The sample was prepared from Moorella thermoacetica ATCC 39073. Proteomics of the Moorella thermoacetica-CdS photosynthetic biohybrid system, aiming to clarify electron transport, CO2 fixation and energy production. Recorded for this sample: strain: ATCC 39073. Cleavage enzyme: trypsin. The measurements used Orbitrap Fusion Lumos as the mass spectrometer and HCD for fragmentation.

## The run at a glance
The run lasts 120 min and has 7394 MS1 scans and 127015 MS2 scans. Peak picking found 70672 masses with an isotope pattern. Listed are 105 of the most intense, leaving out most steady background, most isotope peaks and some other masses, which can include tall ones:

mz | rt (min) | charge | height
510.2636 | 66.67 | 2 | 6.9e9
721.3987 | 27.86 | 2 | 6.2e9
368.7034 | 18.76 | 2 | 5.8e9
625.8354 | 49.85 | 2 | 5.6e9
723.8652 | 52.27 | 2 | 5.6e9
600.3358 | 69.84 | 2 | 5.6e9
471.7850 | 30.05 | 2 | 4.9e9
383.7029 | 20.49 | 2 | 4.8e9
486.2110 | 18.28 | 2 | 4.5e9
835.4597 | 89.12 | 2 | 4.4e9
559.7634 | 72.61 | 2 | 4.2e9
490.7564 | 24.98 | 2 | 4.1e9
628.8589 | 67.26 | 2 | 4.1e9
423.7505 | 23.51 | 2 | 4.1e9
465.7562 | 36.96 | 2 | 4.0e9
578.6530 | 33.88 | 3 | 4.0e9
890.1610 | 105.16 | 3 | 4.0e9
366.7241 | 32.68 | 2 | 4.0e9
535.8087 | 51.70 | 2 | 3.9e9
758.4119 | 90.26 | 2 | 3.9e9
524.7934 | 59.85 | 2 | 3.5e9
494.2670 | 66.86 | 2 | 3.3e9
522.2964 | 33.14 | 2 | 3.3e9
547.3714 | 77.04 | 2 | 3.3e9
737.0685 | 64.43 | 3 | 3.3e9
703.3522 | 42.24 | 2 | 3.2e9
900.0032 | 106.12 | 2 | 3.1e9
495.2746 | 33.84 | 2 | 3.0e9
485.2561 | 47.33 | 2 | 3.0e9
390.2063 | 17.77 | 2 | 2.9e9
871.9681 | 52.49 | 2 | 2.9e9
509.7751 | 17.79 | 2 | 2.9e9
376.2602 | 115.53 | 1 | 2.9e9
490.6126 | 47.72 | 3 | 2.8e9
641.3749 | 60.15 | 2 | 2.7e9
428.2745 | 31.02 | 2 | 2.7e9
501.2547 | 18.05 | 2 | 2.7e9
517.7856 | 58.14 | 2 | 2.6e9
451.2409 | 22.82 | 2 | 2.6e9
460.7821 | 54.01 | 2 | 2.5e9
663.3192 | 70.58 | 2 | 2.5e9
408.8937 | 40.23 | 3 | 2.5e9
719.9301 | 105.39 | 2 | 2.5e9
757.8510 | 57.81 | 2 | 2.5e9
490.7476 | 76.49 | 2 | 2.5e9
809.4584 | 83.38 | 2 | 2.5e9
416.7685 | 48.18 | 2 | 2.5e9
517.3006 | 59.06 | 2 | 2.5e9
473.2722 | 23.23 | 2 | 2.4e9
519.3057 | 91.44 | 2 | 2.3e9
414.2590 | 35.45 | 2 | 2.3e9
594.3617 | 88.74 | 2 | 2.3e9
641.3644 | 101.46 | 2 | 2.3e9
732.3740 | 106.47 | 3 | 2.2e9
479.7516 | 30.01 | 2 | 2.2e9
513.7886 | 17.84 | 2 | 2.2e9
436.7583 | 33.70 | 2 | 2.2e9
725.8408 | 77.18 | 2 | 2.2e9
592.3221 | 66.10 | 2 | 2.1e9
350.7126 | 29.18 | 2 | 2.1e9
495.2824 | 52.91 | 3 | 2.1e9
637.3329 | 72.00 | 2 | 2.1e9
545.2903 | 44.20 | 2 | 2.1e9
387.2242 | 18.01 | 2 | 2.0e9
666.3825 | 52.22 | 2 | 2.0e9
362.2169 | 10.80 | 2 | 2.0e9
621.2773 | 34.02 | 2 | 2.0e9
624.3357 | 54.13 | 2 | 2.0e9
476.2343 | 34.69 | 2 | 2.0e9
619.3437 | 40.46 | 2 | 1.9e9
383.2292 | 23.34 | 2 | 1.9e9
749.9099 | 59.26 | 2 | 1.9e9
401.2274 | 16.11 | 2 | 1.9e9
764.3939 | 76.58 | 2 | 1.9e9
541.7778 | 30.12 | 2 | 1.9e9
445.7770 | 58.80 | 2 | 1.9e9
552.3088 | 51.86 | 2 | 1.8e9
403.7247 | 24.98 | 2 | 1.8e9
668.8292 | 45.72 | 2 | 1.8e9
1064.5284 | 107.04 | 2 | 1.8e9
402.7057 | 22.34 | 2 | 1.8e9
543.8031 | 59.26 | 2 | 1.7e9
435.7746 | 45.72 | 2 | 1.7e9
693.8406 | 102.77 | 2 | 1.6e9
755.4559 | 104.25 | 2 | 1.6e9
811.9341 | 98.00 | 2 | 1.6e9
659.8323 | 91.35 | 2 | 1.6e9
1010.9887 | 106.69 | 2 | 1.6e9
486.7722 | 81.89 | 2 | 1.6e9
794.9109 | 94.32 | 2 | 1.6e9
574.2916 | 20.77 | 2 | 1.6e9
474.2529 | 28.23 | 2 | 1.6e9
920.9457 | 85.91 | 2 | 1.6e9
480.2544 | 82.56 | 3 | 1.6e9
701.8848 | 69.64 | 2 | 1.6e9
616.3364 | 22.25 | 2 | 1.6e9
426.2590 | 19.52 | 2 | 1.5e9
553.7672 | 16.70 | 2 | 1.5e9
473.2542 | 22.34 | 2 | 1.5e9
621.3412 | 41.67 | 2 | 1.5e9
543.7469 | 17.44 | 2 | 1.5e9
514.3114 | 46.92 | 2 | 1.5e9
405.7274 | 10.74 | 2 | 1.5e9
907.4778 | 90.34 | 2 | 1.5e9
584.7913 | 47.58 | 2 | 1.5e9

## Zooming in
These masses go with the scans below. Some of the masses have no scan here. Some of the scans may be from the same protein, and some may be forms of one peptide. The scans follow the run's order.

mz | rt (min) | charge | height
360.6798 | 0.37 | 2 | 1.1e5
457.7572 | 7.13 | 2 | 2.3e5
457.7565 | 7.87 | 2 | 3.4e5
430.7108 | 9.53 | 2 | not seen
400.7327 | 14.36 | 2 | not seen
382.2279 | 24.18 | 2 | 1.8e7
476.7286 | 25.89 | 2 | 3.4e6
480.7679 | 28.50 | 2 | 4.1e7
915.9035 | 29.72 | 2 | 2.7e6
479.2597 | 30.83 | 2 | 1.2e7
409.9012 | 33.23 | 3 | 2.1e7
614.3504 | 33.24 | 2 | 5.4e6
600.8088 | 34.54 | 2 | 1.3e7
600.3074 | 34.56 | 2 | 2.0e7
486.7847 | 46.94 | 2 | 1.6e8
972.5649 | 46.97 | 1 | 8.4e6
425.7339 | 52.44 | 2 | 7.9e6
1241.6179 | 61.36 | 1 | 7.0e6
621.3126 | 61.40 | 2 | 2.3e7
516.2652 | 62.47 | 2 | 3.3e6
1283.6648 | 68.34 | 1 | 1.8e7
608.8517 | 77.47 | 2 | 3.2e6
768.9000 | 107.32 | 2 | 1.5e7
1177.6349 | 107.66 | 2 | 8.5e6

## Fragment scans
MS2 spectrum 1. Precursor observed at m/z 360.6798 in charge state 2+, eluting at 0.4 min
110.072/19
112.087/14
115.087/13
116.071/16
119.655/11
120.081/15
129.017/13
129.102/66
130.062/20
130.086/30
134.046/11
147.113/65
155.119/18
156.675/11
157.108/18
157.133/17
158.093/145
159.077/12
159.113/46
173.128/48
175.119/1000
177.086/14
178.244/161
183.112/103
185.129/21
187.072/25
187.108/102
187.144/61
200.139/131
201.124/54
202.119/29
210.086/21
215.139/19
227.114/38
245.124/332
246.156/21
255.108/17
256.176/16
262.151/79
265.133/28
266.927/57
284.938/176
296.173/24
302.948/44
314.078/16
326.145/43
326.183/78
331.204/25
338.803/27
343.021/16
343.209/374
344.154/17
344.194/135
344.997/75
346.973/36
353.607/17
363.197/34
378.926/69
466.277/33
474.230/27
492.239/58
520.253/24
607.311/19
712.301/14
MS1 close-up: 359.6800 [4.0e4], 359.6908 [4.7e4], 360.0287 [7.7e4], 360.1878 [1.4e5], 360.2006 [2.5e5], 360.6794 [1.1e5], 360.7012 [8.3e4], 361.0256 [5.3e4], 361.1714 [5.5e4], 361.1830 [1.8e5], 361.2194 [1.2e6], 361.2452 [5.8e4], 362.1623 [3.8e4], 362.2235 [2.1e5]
Call: no peptide assigned

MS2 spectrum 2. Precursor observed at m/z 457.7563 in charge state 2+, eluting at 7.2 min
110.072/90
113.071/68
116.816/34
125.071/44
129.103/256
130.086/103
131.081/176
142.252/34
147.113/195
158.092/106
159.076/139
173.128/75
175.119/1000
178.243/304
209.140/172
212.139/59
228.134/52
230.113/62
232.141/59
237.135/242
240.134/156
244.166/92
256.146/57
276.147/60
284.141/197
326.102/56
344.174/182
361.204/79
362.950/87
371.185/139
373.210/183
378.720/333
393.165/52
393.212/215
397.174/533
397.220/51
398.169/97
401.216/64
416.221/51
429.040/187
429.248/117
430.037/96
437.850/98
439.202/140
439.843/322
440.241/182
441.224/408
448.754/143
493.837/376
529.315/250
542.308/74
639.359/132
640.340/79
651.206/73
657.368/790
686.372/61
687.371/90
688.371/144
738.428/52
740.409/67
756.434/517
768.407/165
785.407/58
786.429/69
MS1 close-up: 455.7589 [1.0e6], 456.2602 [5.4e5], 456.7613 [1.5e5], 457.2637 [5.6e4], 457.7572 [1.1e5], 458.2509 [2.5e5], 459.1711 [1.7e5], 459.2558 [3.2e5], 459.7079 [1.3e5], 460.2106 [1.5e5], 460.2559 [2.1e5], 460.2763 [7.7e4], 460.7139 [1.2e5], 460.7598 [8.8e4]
Call: GTVQRPEK [high, 99%]
Fragment ions:
129.103  y1-H2O
130.086  y1-NH3
131.081  a2
147.113  y1
159.076  b2
240.134  b3-H2O
373.210  y3
378.720  y6++
429.248  y7++
448.754  precursor-H2O++
529.315  y4
542.308  b5
639.359  b6
640.340  y5-NH3
657.368  y5
738.428  y6-H2O
740.409  a7
756.434  y6
768.407  b7

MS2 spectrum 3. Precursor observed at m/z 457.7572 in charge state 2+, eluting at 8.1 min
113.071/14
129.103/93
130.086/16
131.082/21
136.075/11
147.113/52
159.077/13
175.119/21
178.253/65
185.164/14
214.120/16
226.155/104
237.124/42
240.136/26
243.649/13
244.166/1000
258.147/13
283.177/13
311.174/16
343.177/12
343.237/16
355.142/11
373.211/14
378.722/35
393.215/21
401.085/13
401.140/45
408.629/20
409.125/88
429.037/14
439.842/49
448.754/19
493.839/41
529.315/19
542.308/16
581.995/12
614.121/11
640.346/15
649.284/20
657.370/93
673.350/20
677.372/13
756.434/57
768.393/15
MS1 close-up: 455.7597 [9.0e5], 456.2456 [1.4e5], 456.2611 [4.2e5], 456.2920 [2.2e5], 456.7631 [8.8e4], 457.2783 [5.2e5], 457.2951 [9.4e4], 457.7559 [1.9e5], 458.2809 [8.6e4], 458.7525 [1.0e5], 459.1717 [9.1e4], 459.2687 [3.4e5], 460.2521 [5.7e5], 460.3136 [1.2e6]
Same precursor as scan 2. The peaks in common include scan 2's b5, b7, y1, y3, y4, y5, y6 and y6++.
Call: GTVQRPEK [high, 99%]
Fragment ions:
129.103  y1-H2O
130.086  y1-NH3
131.082  a2
147.113  y1
159.077  b2
240.136  b3-H2O
258.147  b3
311.174  b6-H2O++
373.211  y3
378.722  y6++
448.754  precursor-H2O++
529.315  y4
542.308  b5
640.346  y5-NH3
657.370  y5
756.434  y6
768.393  b7

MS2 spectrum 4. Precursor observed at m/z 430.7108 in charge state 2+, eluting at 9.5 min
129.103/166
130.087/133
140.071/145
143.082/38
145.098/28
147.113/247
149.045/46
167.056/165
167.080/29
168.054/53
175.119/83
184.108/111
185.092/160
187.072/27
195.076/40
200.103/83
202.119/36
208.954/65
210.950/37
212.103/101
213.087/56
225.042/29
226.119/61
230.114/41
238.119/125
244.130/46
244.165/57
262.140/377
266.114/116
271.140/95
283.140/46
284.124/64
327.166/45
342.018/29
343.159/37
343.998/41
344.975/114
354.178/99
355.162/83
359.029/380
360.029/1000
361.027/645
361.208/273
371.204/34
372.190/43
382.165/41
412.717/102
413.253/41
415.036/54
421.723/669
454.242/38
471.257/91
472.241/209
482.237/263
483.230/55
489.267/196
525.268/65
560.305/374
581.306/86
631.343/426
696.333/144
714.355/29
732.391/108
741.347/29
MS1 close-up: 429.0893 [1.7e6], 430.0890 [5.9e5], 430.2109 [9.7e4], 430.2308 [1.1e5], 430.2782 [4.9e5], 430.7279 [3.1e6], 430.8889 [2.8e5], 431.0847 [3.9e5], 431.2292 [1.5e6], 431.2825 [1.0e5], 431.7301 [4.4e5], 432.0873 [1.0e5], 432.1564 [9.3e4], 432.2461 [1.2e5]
Call: not identified

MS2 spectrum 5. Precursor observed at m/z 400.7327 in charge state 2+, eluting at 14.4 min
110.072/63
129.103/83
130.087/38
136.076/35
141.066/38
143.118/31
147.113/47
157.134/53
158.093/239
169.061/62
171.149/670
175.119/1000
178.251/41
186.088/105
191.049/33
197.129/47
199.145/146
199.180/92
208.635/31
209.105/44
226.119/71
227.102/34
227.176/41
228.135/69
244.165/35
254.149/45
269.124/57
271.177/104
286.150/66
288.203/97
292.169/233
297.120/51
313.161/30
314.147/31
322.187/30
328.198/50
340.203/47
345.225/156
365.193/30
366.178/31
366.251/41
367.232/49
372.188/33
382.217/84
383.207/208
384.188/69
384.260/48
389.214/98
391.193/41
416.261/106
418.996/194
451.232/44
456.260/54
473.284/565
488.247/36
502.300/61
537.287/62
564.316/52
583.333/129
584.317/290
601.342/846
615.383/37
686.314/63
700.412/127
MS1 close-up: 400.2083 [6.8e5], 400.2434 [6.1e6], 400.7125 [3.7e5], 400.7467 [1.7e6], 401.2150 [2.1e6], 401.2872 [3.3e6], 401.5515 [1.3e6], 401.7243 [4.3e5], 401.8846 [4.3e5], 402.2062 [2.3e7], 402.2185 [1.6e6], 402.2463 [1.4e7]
Call: ANLINQK [low, 50%]; NALNQIK [very low, 5%]; none of these [low, 45%]
The evidence is split between these peptides.
Fragment ions, taking the likeliest candidate:
129.103  y1-H2O
130.087  y1-NH3
147.113  y1
158.093  a2
169.061  b2-NH3
186.088  b2
271.177  a3
372.188  y3-NH3
389.214  y3
502.300  y4
615.383  y5
Probably mixed in: VVQGAGLR/2 at m/z 400.24, with y1 175.119, b2 199.145, y2 288.203, y3 345.225, y4 416.261, y5 473.284, y6 601.342, y7 700.412

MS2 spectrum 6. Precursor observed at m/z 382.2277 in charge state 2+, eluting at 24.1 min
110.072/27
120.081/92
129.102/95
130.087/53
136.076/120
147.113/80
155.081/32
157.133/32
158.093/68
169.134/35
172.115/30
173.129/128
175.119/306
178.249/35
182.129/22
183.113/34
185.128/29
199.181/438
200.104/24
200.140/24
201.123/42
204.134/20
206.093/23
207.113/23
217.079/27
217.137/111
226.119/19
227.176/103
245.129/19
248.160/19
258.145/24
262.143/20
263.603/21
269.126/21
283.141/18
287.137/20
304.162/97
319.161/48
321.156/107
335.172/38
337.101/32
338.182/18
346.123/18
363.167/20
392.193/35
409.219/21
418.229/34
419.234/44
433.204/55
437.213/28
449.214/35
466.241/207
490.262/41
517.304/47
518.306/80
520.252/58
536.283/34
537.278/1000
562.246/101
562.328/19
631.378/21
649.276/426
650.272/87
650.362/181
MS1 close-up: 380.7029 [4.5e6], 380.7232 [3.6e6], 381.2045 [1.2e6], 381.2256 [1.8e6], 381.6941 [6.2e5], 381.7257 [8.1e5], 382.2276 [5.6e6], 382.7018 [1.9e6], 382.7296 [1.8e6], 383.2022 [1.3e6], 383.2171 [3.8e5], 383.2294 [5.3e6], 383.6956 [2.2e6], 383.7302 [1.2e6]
Call: LLAGAYR [high, 98%]
Fragment ions:
136.076  immonium Y
157.133  LA-CO internal
158.093  y1-NH3
175.119  y1
185.128  LA internal
199.181  a2
200.104  AGA internal
227.176  b2
321.156  y2-NH3
338.182  y2
363.167  AGAY internal
392.193  y3-NH3
409.219  y3
449.214  y4-NH3
466.241  y4
520.252  y5-NH3
537.278  y5
650.362  y6

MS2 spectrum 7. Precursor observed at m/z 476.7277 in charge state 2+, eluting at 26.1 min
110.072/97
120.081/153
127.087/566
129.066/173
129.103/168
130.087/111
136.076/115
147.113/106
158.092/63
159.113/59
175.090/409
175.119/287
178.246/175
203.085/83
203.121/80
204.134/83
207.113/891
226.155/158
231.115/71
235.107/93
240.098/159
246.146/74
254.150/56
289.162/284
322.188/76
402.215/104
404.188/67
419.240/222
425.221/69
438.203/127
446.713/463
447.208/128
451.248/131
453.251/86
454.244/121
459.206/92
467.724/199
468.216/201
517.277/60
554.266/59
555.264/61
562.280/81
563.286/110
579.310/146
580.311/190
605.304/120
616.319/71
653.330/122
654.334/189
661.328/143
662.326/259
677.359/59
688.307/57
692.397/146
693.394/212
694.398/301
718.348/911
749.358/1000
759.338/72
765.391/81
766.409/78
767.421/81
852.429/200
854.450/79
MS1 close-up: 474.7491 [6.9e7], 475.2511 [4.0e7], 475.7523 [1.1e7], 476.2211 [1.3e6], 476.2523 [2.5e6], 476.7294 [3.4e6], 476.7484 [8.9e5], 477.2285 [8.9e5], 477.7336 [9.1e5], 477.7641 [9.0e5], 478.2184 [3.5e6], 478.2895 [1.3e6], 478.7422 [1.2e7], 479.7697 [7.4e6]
Call: SFGGSLDNR [high, 99%]
Fragment ions:
120.081  immonium F
158.092  y1-NH3
175.119  y1
207.113  a2
235.107  b2
289.162  y2
404.188  y3
467.724  precursor-H2O++
468.216  precursor-NH3++
517.277  y4
661.328  y6
718.348  y7

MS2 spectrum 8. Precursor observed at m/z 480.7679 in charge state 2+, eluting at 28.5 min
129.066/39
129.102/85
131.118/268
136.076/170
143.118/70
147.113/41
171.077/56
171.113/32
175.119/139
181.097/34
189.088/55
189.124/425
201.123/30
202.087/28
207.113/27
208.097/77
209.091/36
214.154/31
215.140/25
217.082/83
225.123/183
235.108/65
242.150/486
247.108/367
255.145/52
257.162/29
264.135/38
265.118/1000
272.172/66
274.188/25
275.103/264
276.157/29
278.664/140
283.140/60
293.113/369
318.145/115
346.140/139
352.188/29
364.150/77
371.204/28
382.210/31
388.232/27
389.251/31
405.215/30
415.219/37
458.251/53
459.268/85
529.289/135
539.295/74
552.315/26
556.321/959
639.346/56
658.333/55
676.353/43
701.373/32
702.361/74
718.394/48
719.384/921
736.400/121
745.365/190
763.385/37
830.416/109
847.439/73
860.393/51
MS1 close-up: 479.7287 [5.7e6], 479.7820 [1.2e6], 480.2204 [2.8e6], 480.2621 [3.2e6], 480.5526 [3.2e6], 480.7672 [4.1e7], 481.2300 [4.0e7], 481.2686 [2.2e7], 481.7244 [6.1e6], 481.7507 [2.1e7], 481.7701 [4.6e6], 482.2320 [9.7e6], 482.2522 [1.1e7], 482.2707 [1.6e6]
Call: LQYPANVR [high, 99%]
Fragment ions:
136.076  immonium Y
175.119  y1
214.154  a2
225.123  b2-NH3
242.150  b2
257.162  y2-NH3
274.188  y2
278.664  y5++
283.140  PAN internal
371.204  y3-NH3
382.210  PANV internal
388.232  y3
405.215  b3
459.268  y4
539.295  y5-NH3
556.321  y5
702.361  y6-NH3
719.384  y6
830.416  y7-NH3
847.439  y7

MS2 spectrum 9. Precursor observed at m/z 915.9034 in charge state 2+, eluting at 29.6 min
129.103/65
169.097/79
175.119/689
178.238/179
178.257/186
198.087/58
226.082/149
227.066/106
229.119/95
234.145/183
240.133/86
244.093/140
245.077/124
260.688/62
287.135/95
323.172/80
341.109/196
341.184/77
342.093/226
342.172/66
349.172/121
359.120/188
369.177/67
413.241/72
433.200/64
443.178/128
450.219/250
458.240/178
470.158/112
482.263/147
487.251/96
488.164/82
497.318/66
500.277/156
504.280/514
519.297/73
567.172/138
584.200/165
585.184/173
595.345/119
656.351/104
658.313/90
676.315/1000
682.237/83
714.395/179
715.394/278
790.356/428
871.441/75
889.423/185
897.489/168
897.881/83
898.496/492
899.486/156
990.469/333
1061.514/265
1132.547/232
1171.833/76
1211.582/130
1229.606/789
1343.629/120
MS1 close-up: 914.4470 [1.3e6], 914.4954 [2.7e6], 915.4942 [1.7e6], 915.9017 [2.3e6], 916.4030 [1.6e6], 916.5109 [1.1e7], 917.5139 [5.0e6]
Call: QDDENPAATVNPETDSK [high, 99%]
Fragment ions:
129.103  y1-H2O
169.097  PA internal
226.082  b2-H2O
227.066  b2-NH3
234.145  y2
240.133  PAA internal
244.093  b2
245.077  DE internal
341.109  b3-H2O
341.184  PAAT internal
342.093  b3-NH3
349.172  y3
359.120  b3
443.178  PETD internal
450.219  y4
488.164  b4
584.200  b5-H2O
585.184  b5-NH3
676.315  y6
682.237  b6-NH3
790.356  y7
889.423  y8
990.469  y9
1061.514  y10
1132.547  y11
1211.582  y12-H2O
1229.606  y12
1343.629  y13

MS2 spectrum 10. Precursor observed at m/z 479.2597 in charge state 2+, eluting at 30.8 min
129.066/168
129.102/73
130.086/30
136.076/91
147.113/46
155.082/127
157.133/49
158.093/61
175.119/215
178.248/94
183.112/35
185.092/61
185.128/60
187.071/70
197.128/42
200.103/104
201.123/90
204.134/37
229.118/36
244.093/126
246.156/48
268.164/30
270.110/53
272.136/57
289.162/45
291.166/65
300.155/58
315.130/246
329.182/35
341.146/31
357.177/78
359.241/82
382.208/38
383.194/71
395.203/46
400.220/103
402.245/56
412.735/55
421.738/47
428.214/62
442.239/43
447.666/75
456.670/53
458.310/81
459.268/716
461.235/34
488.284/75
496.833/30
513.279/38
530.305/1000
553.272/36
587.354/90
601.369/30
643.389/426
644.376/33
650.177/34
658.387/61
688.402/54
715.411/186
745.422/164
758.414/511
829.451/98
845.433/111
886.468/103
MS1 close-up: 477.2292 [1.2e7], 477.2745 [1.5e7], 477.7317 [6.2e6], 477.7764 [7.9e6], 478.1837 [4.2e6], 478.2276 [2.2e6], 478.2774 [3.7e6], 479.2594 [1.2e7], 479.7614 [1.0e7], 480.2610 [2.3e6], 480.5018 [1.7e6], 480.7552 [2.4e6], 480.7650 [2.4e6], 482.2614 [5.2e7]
Call: AGADLAGLNR [high, 99%]
Fragment ions:
129.066  b2
157.133  LA-CO internal
158.093  y1-NH3
175.119  y1
185.128  LA internal
187.071  AD internal
200.103  b3
201.123  DL-CO internal
229.118  DL internal
244.093  GAD internal
272.136  y2-NH3
289.162  y2
300.155  ADL internal
315.130  b4
357.177  GADL internal
400.220  a5
402.245  y3
428.214  b5
442.239  y4-NH3
459.268  y4
513.279  y5-NH3
530.305  y5
643.389  y6
758.414  y7
829.451  y8
886.468  y9

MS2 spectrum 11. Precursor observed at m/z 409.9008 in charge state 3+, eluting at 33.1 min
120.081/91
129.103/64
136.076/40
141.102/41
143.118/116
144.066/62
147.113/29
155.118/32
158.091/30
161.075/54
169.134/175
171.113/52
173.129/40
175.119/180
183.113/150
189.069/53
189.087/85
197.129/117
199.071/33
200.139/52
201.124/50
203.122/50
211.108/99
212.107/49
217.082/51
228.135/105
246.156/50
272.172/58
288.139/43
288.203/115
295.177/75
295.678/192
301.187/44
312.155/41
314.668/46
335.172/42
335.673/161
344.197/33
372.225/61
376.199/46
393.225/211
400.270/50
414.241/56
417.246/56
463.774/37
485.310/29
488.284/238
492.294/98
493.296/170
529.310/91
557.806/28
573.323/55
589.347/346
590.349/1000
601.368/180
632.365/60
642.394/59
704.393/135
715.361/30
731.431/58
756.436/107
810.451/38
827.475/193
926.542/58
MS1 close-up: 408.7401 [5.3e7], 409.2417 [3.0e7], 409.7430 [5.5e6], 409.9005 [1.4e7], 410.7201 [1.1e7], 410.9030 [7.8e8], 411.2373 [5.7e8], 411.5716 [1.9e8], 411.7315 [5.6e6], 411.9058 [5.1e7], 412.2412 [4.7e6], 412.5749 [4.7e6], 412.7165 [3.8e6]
Call: IGMVANLEKPR [high, 99%]
Fragment ions:
143.118  a2
158.091  y1-NH3
171.113  b2
175.119  y1
272.172  y2
400.270  y3
414.241  y7++
463.774  y8++
529.310  y4
557.806  y10++
642.394  y5
756.436  y6
810.451  y7-NH3
827.475  y7
926.542  y8

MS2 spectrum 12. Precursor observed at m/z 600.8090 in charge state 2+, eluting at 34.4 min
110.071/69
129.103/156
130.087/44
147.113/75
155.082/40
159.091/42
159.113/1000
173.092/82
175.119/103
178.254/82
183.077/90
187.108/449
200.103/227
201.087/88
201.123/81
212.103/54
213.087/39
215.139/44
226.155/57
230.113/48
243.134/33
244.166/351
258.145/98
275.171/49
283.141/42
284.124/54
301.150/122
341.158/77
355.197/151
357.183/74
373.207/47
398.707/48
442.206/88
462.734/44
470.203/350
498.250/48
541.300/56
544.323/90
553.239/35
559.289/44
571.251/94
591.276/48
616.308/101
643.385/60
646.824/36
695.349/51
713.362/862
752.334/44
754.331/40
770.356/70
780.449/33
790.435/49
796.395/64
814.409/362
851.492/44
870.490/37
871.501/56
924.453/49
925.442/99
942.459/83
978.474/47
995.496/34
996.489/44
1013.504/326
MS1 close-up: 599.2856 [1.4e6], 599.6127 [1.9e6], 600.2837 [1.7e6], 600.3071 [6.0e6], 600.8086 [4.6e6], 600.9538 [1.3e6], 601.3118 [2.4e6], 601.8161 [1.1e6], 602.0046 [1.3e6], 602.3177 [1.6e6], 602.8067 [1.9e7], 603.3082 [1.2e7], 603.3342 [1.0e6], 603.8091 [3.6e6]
Call: SVAQTPGWEPK with an M+1 precursor [high, 99%]
Fragment ions:
129.103  y1-H2O
130.087  y1-NH3
147.113  y1
155.082  PG internal
159.091  immonium W
159.113  a2
187.108  b2
200.103  AQ internal
212.103  QT-H2O internal
226.155  y2-H2O
230.113  QT internal
244.166  y2
258.145  b3
283.141  AQT-H2O internal
301.150  AQT internal
341.158  PGW internal
355.197  y3-H2O
357.183  y6++
373.207  y3
398.707  y7-H2O++
442.206  TPGW internal
462.734  y8-H2O++
470.203  PGWE internal
498.250  y9-H2O++
559.289  y4
616.308  y5
695.349  y6-H2O
713.362  y6
796.395  y7-H2O
814.409  y7
924.453  y8-H2O
925.442  y8-NH3
942.459  y8
995.496  y9-H2O
996.489  y9-NH3
1013.504  y9

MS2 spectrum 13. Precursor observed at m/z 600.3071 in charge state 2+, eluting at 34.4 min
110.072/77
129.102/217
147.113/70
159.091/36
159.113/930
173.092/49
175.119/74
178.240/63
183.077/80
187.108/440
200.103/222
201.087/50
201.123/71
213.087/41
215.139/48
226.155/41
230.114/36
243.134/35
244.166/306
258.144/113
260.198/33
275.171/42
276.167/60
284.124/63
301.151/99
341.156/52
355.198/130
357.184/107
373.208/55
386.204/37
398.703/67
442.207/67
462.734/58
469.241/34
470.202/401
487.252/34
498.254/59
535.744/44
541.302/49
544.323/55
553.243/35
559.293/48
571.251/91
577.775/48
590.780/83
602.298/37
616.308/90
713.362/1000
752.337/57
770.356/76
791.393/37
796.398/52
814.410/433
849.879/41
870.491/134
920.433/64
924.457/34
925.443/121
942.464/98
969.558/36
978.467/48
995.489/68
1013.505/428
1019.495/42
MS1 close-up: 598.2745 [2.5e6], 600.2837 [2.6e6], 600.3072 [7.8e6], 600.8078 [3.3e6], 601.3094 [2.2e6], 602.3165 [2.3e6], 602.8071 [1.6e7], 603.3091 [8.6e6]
Call: SVAQTPGWEPK [high, 99%]
Fragment ions:
129.102  y1-H2O
147.113  y1
159.091  immonium W
159.113  a2
187.108  b2
200.103  AQ internal
226.155  y2-H2O
230.114  QT internal
244.166  y2
258.144  b3
301.151  AQT internal
355.198  y3-H2O
357.184  y6++
373.208  y3
386.204  b4
398.703  y7-H2O++
442.207  TPGW internal
462.734  y8-H2O++
469.241  b5-H2O
470.202  PGWE internal
487.252  b5
498.254  y9-H2O++
559.293  y4
616.308  y5
713.362  y6
796.398  y7-H2O
814.410  y7
924.457  y8-H2O
925.443  y8-NH3
942.464  y8
995.489  y9-H2O
1013.505  y9

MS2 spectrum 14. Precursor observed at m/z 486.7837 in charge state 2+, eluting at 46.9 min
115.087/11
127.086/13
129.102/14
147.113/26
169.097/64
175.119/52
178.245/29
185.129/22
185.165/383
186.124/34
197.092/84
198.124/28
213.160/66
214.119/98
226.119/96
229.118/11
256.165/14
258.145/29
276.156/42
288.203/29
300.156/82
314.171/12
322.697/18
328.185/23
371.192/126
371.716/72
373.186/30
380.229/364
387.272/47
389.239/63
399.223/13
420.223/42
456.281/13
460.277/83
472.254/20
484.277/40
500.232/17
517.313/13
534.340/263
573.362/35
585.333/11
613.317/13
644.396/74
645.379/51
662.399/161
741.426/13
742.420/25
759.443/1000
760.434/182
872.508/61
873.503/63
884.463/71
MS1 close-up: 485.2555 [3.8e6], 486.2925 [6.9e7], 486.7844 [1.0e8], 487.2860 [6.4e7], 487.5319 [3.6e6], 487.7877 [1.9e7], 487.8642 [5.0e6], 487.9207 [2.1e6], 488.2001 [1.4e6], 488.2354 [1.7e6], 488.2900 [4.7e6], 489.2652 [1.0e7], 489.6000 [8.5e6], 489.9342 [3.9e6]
Call: VNPQFVLR [high, 99%]
Fragment ions:
175.119  y1
186.124  a2
197.092  b2-NH3
198.124  PQ-CO internal
214.119  b2
226.119  PQ internal
288.203  y2
371.716  y6-NH3++
373.186  PQF internal
380.229  y6++
387.272  y3
472.254  PQFV internal
517.313  y4-NH3
534.340  y4
662.399  y5
742.420  y6-NH3
Probably mixed in: VIDAIALEK/2 at m/z 486.29, with y1 147.113, b2 213.160, y2 276.156, b3 328.185, y3 389.239, b4 399.223, y4 460.277, y5 573.362, y6 644.396, y8 872.508

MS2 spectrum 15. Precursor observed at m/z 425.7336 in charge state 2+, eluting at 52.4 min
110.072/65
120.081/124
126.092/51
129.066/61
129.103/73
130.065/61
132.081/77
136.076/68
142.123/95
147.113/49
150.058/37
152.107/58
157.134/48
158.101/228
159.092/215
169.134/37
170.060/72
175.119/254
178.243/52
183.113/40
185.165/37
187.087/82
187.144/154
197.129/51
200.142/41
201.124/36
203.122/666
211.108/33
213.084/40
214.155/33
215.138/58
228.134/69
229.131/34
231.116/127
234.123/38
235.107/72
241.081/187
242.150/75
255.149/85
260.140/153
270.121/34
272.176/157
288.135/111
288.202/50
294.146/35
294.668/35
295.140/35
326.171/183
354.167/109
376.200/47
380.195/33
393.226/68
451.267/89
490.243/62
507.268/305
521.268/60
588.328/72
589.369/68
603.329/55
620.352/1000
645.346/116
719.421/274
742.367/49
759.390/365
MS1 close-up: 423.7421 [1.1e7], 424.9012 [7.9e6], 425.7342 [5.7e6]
Call: MVLNFAR [high, 99%]
Fragment ions:
120.081  immonium F
175.119  y1
203.122  a2
228.134  LN internal
229.131  y2-NH3
231.116  b2
376.200  y3-NH3
393.226  y3
490.243  y4-NH3
507.268  y4
603.329  y5-NH3
620.352  y5
719.421  y6
Probably mixed in: LTWINGHYLR/3 at m/z 424.90, with b2 215.138, y2 288.202, y3 451.267, y4 588.328, y5 645.346, y6 759.390

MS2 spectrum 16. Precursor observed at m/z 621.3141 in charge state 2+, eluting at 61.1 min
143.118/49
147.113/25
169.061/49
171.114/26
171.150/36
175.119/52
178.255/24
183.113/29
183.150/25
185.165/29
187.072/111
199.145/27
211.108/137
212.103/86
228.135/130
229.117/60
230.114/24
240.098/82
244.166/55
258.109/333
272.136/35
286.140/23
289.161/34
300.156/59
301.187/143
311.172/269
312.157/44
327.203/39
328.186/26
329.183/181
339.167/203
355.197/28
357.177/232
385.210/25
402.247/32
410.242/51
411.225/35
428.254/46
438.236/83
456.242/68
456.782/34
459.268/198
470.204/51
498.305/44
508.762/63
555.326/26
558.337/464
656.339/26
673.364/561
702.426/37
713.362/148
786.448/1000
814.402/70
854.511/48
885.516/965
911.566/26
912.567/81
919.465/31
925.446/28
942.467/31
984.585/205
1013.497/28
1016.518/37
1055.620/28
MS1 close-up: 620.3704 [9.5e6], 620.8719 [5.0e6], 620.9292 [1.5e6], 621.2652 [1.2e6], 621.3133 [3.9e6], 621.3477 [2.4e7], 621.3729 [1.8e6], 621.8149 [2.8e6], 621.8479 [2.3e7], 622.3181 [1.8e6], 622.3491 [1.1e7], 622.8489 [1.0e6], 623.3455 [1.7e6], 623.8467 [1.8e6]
Relative to scan 13, this peptide measures about 42.01 Da heavier. Shared peaks include scan 13's y1, y2, y6, y7, y8 and y9. Shifted by that mass: scan 13's b2 to 229.117, b3 to 300.156.
Call: [Acetyl]-SVAQTPGWEPK [fairly high, 90%]
Fragment ions:
147.113  y1
211.108  b2-H2O
229.117  b2
244.166  y2
300.156  b3
355.197  y3-H2O
713.362  y6
814.402  y7
925.446  y8-NH3
942.467  y8
1013.497  y9

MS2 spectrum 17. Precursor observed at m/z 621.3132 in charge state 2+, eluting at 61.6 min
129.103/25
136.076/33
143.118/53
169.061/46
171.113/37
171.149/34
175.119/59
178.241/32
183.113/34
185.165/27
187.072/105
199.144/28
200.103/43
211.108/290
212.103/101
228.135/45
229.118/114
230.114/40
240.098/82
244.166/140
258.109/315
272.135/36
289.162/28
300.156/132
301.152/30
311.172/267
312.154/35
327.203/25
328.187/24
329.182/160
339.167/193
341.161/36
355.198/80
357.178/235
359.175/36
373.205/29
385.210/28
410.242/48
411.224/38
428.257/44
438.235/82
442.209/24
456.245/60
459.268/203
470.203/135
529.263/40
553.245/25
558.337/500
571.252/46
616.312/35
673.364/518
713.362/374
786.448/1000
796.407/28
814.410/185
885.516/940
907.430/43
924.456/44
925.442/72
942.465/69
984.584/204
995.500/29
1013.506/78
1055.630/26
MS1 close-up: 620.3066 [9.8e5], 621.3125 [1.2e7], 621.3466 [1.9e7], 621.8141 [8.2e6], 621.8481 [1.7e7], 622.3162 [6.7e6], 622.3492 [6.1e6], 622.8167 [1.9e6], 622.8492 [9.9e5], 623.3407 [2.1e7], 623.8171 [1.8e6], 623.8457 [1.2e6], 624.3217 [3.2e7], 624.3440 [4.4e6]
The same precursor as scan 16. Shared peaks include scan 16's b2, b3, y2, y6, y7, y8 and y9.
Call: [Acetyl]-SVAQTPGWEPK [high, 99%]
Fragment ions:
129.103  y1-H2O
211.108  b2-H2O
229.118  b2
244.166  y2
300.156  b3
301.152  AQT internal
341.161  PGW internal
355.198  y3-H2O
373.205  y3
442.209  TPGW internal
470.203  PGWE internal
529.263  b5
616.312  y5
713.362  y6
796.407  y7-H2O
814.410  y7
924.456  y8-H2O
925.442  y8-NH3
942.465  y8
995.500  y9-H2O
1013.506  y9

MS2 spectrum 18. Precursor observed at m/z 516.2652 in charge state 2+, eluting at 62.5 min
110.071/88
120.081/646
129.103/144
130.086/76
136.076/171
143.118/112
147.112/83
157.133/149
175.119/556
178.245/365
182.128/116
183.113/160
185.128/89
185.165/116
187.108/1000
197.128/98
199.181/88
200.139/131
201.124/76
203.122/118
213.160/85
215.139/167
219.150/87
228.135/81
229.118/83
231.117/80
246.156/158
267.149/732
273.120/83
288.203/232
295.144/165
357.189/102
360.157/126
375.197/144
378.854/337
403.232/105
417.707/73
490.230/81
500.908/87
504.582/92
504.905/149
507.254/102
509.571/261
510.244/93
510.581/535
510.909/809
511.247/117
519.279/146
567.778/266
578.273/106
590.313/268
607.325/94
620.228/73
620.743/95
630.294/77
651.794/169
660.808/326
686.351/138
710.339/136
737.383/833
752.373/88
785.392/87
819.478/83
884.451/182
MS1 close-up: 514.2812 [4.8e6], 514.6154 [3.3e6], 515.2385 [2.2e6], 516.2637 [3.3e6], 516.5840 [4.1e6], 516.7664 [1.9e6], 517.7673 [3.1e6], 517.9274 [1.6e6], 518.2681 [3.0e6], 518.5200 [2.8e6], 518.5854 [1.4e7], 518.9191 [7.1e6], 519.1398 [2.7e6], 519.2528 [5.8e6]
Call: FFFASGVEK [high, 99%]
Fragment ions:
120.081  immonium F
129.103  y1-H2O
130.086  y1-NH3
147.112  y1
267.149  a2
295.144  b2
507.254  precursor-H2O++
519.279  y5
590.313  y6
737.383  y7
884.451  y8

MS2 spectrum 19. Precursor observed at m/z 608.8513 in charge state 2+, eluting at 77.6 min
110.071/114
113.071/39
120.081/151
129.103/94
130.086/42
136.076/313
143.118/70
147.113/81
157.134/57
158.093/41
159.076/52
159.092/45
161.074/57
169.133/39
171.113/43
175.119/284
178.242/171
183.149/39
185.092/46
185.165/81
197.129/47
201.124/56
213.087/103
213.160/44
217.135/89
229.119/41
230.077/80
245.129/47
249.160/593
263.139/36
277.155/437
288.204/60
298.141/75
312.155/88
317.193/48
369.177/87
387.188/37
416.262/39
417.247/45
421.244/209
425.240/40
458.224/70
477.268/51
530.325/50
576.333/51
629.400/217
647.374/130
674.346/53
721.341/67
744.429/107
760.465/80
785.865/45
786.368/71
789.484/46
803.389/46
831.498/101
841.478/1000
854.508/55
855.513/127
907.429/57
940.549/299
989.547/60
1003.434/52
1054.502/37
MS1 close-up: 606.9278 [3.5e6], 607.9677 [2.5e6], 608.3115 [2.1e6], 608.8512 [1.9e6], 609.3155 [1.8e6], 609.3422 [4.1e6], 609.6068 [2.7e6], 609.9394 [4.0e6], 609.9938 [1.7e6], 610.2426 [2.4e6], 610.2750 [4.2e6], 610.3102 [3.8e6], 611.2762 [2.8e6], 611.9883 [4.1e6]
Call: YIVPDVIIER [high, 99%]
Fragment ions:
136.076  immonium Y
158.093  y1-NH3
169.133  VP-CO internal
175.119  y1
185.092  PD-CO internal
185.165  IV-CO internal
197.129  VP internal
213.087  PD internal
213.160  IV internal
249.160  a2
277.155  b2
312.155  VPD internal
417.247  y3
421.244  y7++
425.240  IVPD internal
530.325  y4
629.400  y5
744.429  y6
841.478  y7
940.549  y8

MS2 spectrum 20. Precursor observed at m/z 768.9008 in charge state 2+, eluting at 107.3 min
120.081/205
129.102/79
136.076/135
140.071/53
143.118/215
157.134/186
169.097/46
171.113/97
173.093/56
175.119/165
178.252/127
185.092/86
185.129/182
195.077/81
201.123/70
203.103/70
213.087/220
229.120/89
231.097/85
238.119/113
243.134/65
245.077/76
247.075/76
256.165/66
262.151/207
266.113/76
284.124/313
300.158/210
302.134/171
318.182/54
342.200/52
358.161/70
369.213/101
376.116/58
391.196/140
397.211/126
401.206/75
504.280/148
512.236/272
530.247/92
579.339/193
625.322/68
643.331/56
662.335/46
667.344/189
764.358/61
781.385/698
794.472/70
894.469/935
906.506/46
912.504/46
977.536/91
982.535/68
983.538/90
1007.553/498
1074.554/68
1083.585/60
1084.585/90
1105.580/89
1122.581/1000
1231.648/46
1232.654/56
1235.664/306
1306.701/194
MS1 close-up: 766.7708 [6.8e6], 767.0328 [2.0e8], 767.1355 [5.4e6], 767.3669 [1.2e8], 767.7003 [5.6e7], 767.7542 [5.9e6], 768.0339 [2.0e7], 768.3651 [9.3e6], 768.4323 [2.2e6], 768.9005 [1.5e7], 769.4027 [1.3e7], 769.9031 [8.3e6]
Call: ETALDIINYLESR [high, 99%]
Fragment ions:
136.076  immonium Y
157.134  AL-CO internal
173.093  TA internal
175.119  y1
185.129  AL internal
201.123  LD-CO internal
203.103  a2
213.087  b2-H2O
229.120  LD internal
231.097  b2
243.134  LE internal
262.151  y2
284.124  b3-H2O
300.158  ALD internal
302.134  b3
342.200  LDI internal
391.196  y3
397.211  b4-H2O
401.206  TALD internal
504.280  y4
512.236  b5-H2O
530.247  b5
625.322  b6-H2O
643.331  b6
667.344  y5
764.358  y6-NH3
781.385  y6
894.469  y7
1007.553  y8
1122.581  y9
1235.664  y10
1306.701  y11

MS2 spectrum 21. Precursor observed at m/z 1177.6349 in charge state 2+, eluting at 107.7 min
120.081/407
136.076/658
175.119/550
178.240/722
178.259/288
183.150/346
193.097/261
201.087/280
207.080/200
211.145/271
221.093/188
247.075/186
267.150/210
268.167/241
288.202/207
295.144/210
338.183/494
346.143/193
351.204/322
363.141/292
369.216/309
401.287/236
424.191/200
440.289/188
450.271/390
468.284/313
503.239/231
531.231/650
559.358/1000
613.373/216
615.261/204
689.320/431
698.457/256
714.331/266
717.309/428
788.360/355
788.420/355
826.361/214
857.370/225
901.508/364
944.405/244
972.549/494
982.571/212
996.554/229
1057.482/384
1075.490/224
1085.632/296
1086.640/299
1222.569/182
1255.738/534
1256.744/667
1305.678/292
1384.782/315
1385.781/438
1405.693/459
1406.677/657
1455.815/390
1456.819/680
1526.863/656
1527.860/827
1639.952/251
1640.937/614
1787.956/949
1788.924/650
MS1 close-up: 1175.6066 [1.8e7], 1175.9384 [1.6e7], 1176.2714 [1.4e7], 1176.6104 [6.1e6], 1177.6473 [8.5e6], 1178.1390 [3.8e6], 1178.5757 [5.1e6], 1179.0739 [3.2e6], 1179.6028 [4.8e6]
Call: GVAEEEVIAAEGLLALGGDGTLLR with an M+1 precursor [high, 99%]
Fragment ions:
175.119  y1
288.202  y2
401.287  y3
559.358  y5
615.261  b6
714.331  b7
788.420  y8
901.508  y9
972.549  y10
1085.632  y11
1086.640  y11 M+1
1255.738  y13
1256.744  y13 M+1
1384.782  y14
1385.781  y14 M+1
1455.815  y15
1456.819  y15 M+1
1526.863  y16
1527.860  y16 M+1
1639.952  y17

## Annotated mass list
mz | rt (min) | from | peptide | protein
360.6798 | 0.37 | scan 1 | unknown | -
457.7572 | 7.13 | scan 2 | GTVQRPEK | nadK
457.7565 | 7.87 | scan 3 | GTVQRPEK | nadK
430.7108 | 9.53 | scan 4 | unknown | -
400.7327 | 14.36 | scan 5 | ANLINQK (only a guess) | HicB-like antitoxin of toxin-antitoxin system domain-containing protein (Q2RLQ6), if the peptide is right
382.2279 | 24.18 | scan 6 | LLAGAYR | nadK
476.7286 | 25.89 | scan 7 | SFGGSLDNR | RNA polymerase, sigma 54 subunit, RpoN/SigL (Q2RLU3)
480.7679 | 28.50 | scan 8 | LQYPANVR | Methyl-viologen-reducing hydrogenase, delta subunit (A0A1D7X968)
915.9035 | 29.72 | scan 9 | QDDENPAATVNPETDSK | nadK
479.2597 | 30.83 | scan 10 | AGADLAGLNR | Methyl-viologen-reducing hydrogenase, delta subunit (A0A1D7X968)
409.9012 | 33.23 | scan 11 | IGMVANLEKPR | nadK
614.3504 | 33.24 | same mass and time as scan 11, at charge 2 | IGMVANLEKPR | nadK
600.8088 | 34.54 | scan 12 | SVAQTPGWEPK with an M+1 precursor | Methyl-viologen-reducing hydrogenase, delta subunit (A0A1D7X968)
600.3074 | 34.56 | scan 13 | SVAQTPGWEPK | Methyl-viologen-reducing hydrogenase, delta subunit (A0A1D7X968)
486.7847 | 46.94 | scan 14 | VNPQFVLR | Methyl-viologen-reducing hydrogenase, delta subunit (A0A1D7X968)
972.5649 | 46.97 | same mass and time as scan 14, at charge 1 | VNPQFVLR | Methyl-viologen-reducing hydrogenase, delta subunit (A0A1D7X968)
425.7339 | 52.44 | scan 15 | MVLNFAR | HicB-like antitoxin of toxin-antitoxin system domain-containing protein (Q2RLQ6)
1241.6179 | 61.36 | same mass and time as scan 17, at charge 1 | [Acetyl]-SVAQTPGWEPK | Methyl-viologen-reducing hydrogenase, delta subunit (A0A1D7X968)
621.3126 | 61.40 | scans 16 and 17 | [Acetyl]-SVAQTPGWEPK | Methyl-viologen-reducing hydrogenase, delta subunit (A0A1D7X968)
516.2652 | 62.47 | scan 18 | FFFASGVEK | RNA polymerase, sigma 54 subunit, RpoN/SigL (Q2RLU3)
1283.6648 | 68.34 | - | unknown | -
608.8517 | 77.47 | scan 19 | YIVPDVIIER | RNA polymerase, sigma 54 subunit, RpoN/SigL (Q2RLU3)
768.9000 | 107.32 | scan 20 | ETALDIINYLESR | nadK
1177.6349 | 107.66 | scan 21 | GVAEEEVIAAEGLLALGGDGTLLR with an M+1 precursor | nadK

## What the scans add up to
- Scans 2, 3, 6, 9, 11, 20 and 21: 6 peptides of NAD kinase (nadK, Q2RIC1). These scans cover residues 4-14, 17-29, 49-72, 110-116, 125-132 and 285-301 of its 311 residues.
- Scans 7, 18 and 19: 3 peptides of RNA polymerase, sigma 54 subunit, RpoN/SigL (Moth_0261, Q2RLU3). These scans cover residues 246-264 and 387-395 of its 461 residues.
- Scans 8, 10, 12, 13, 14, 16 and 17: 4 peptides of Methyl-viologen-reducing hydrogenase, delta subunit (Maut_01014, A0A1D7X968, Neomoorella thermoacetica). These scans cover residues 2-12, 24-41 and 51-58 of its 71 residues.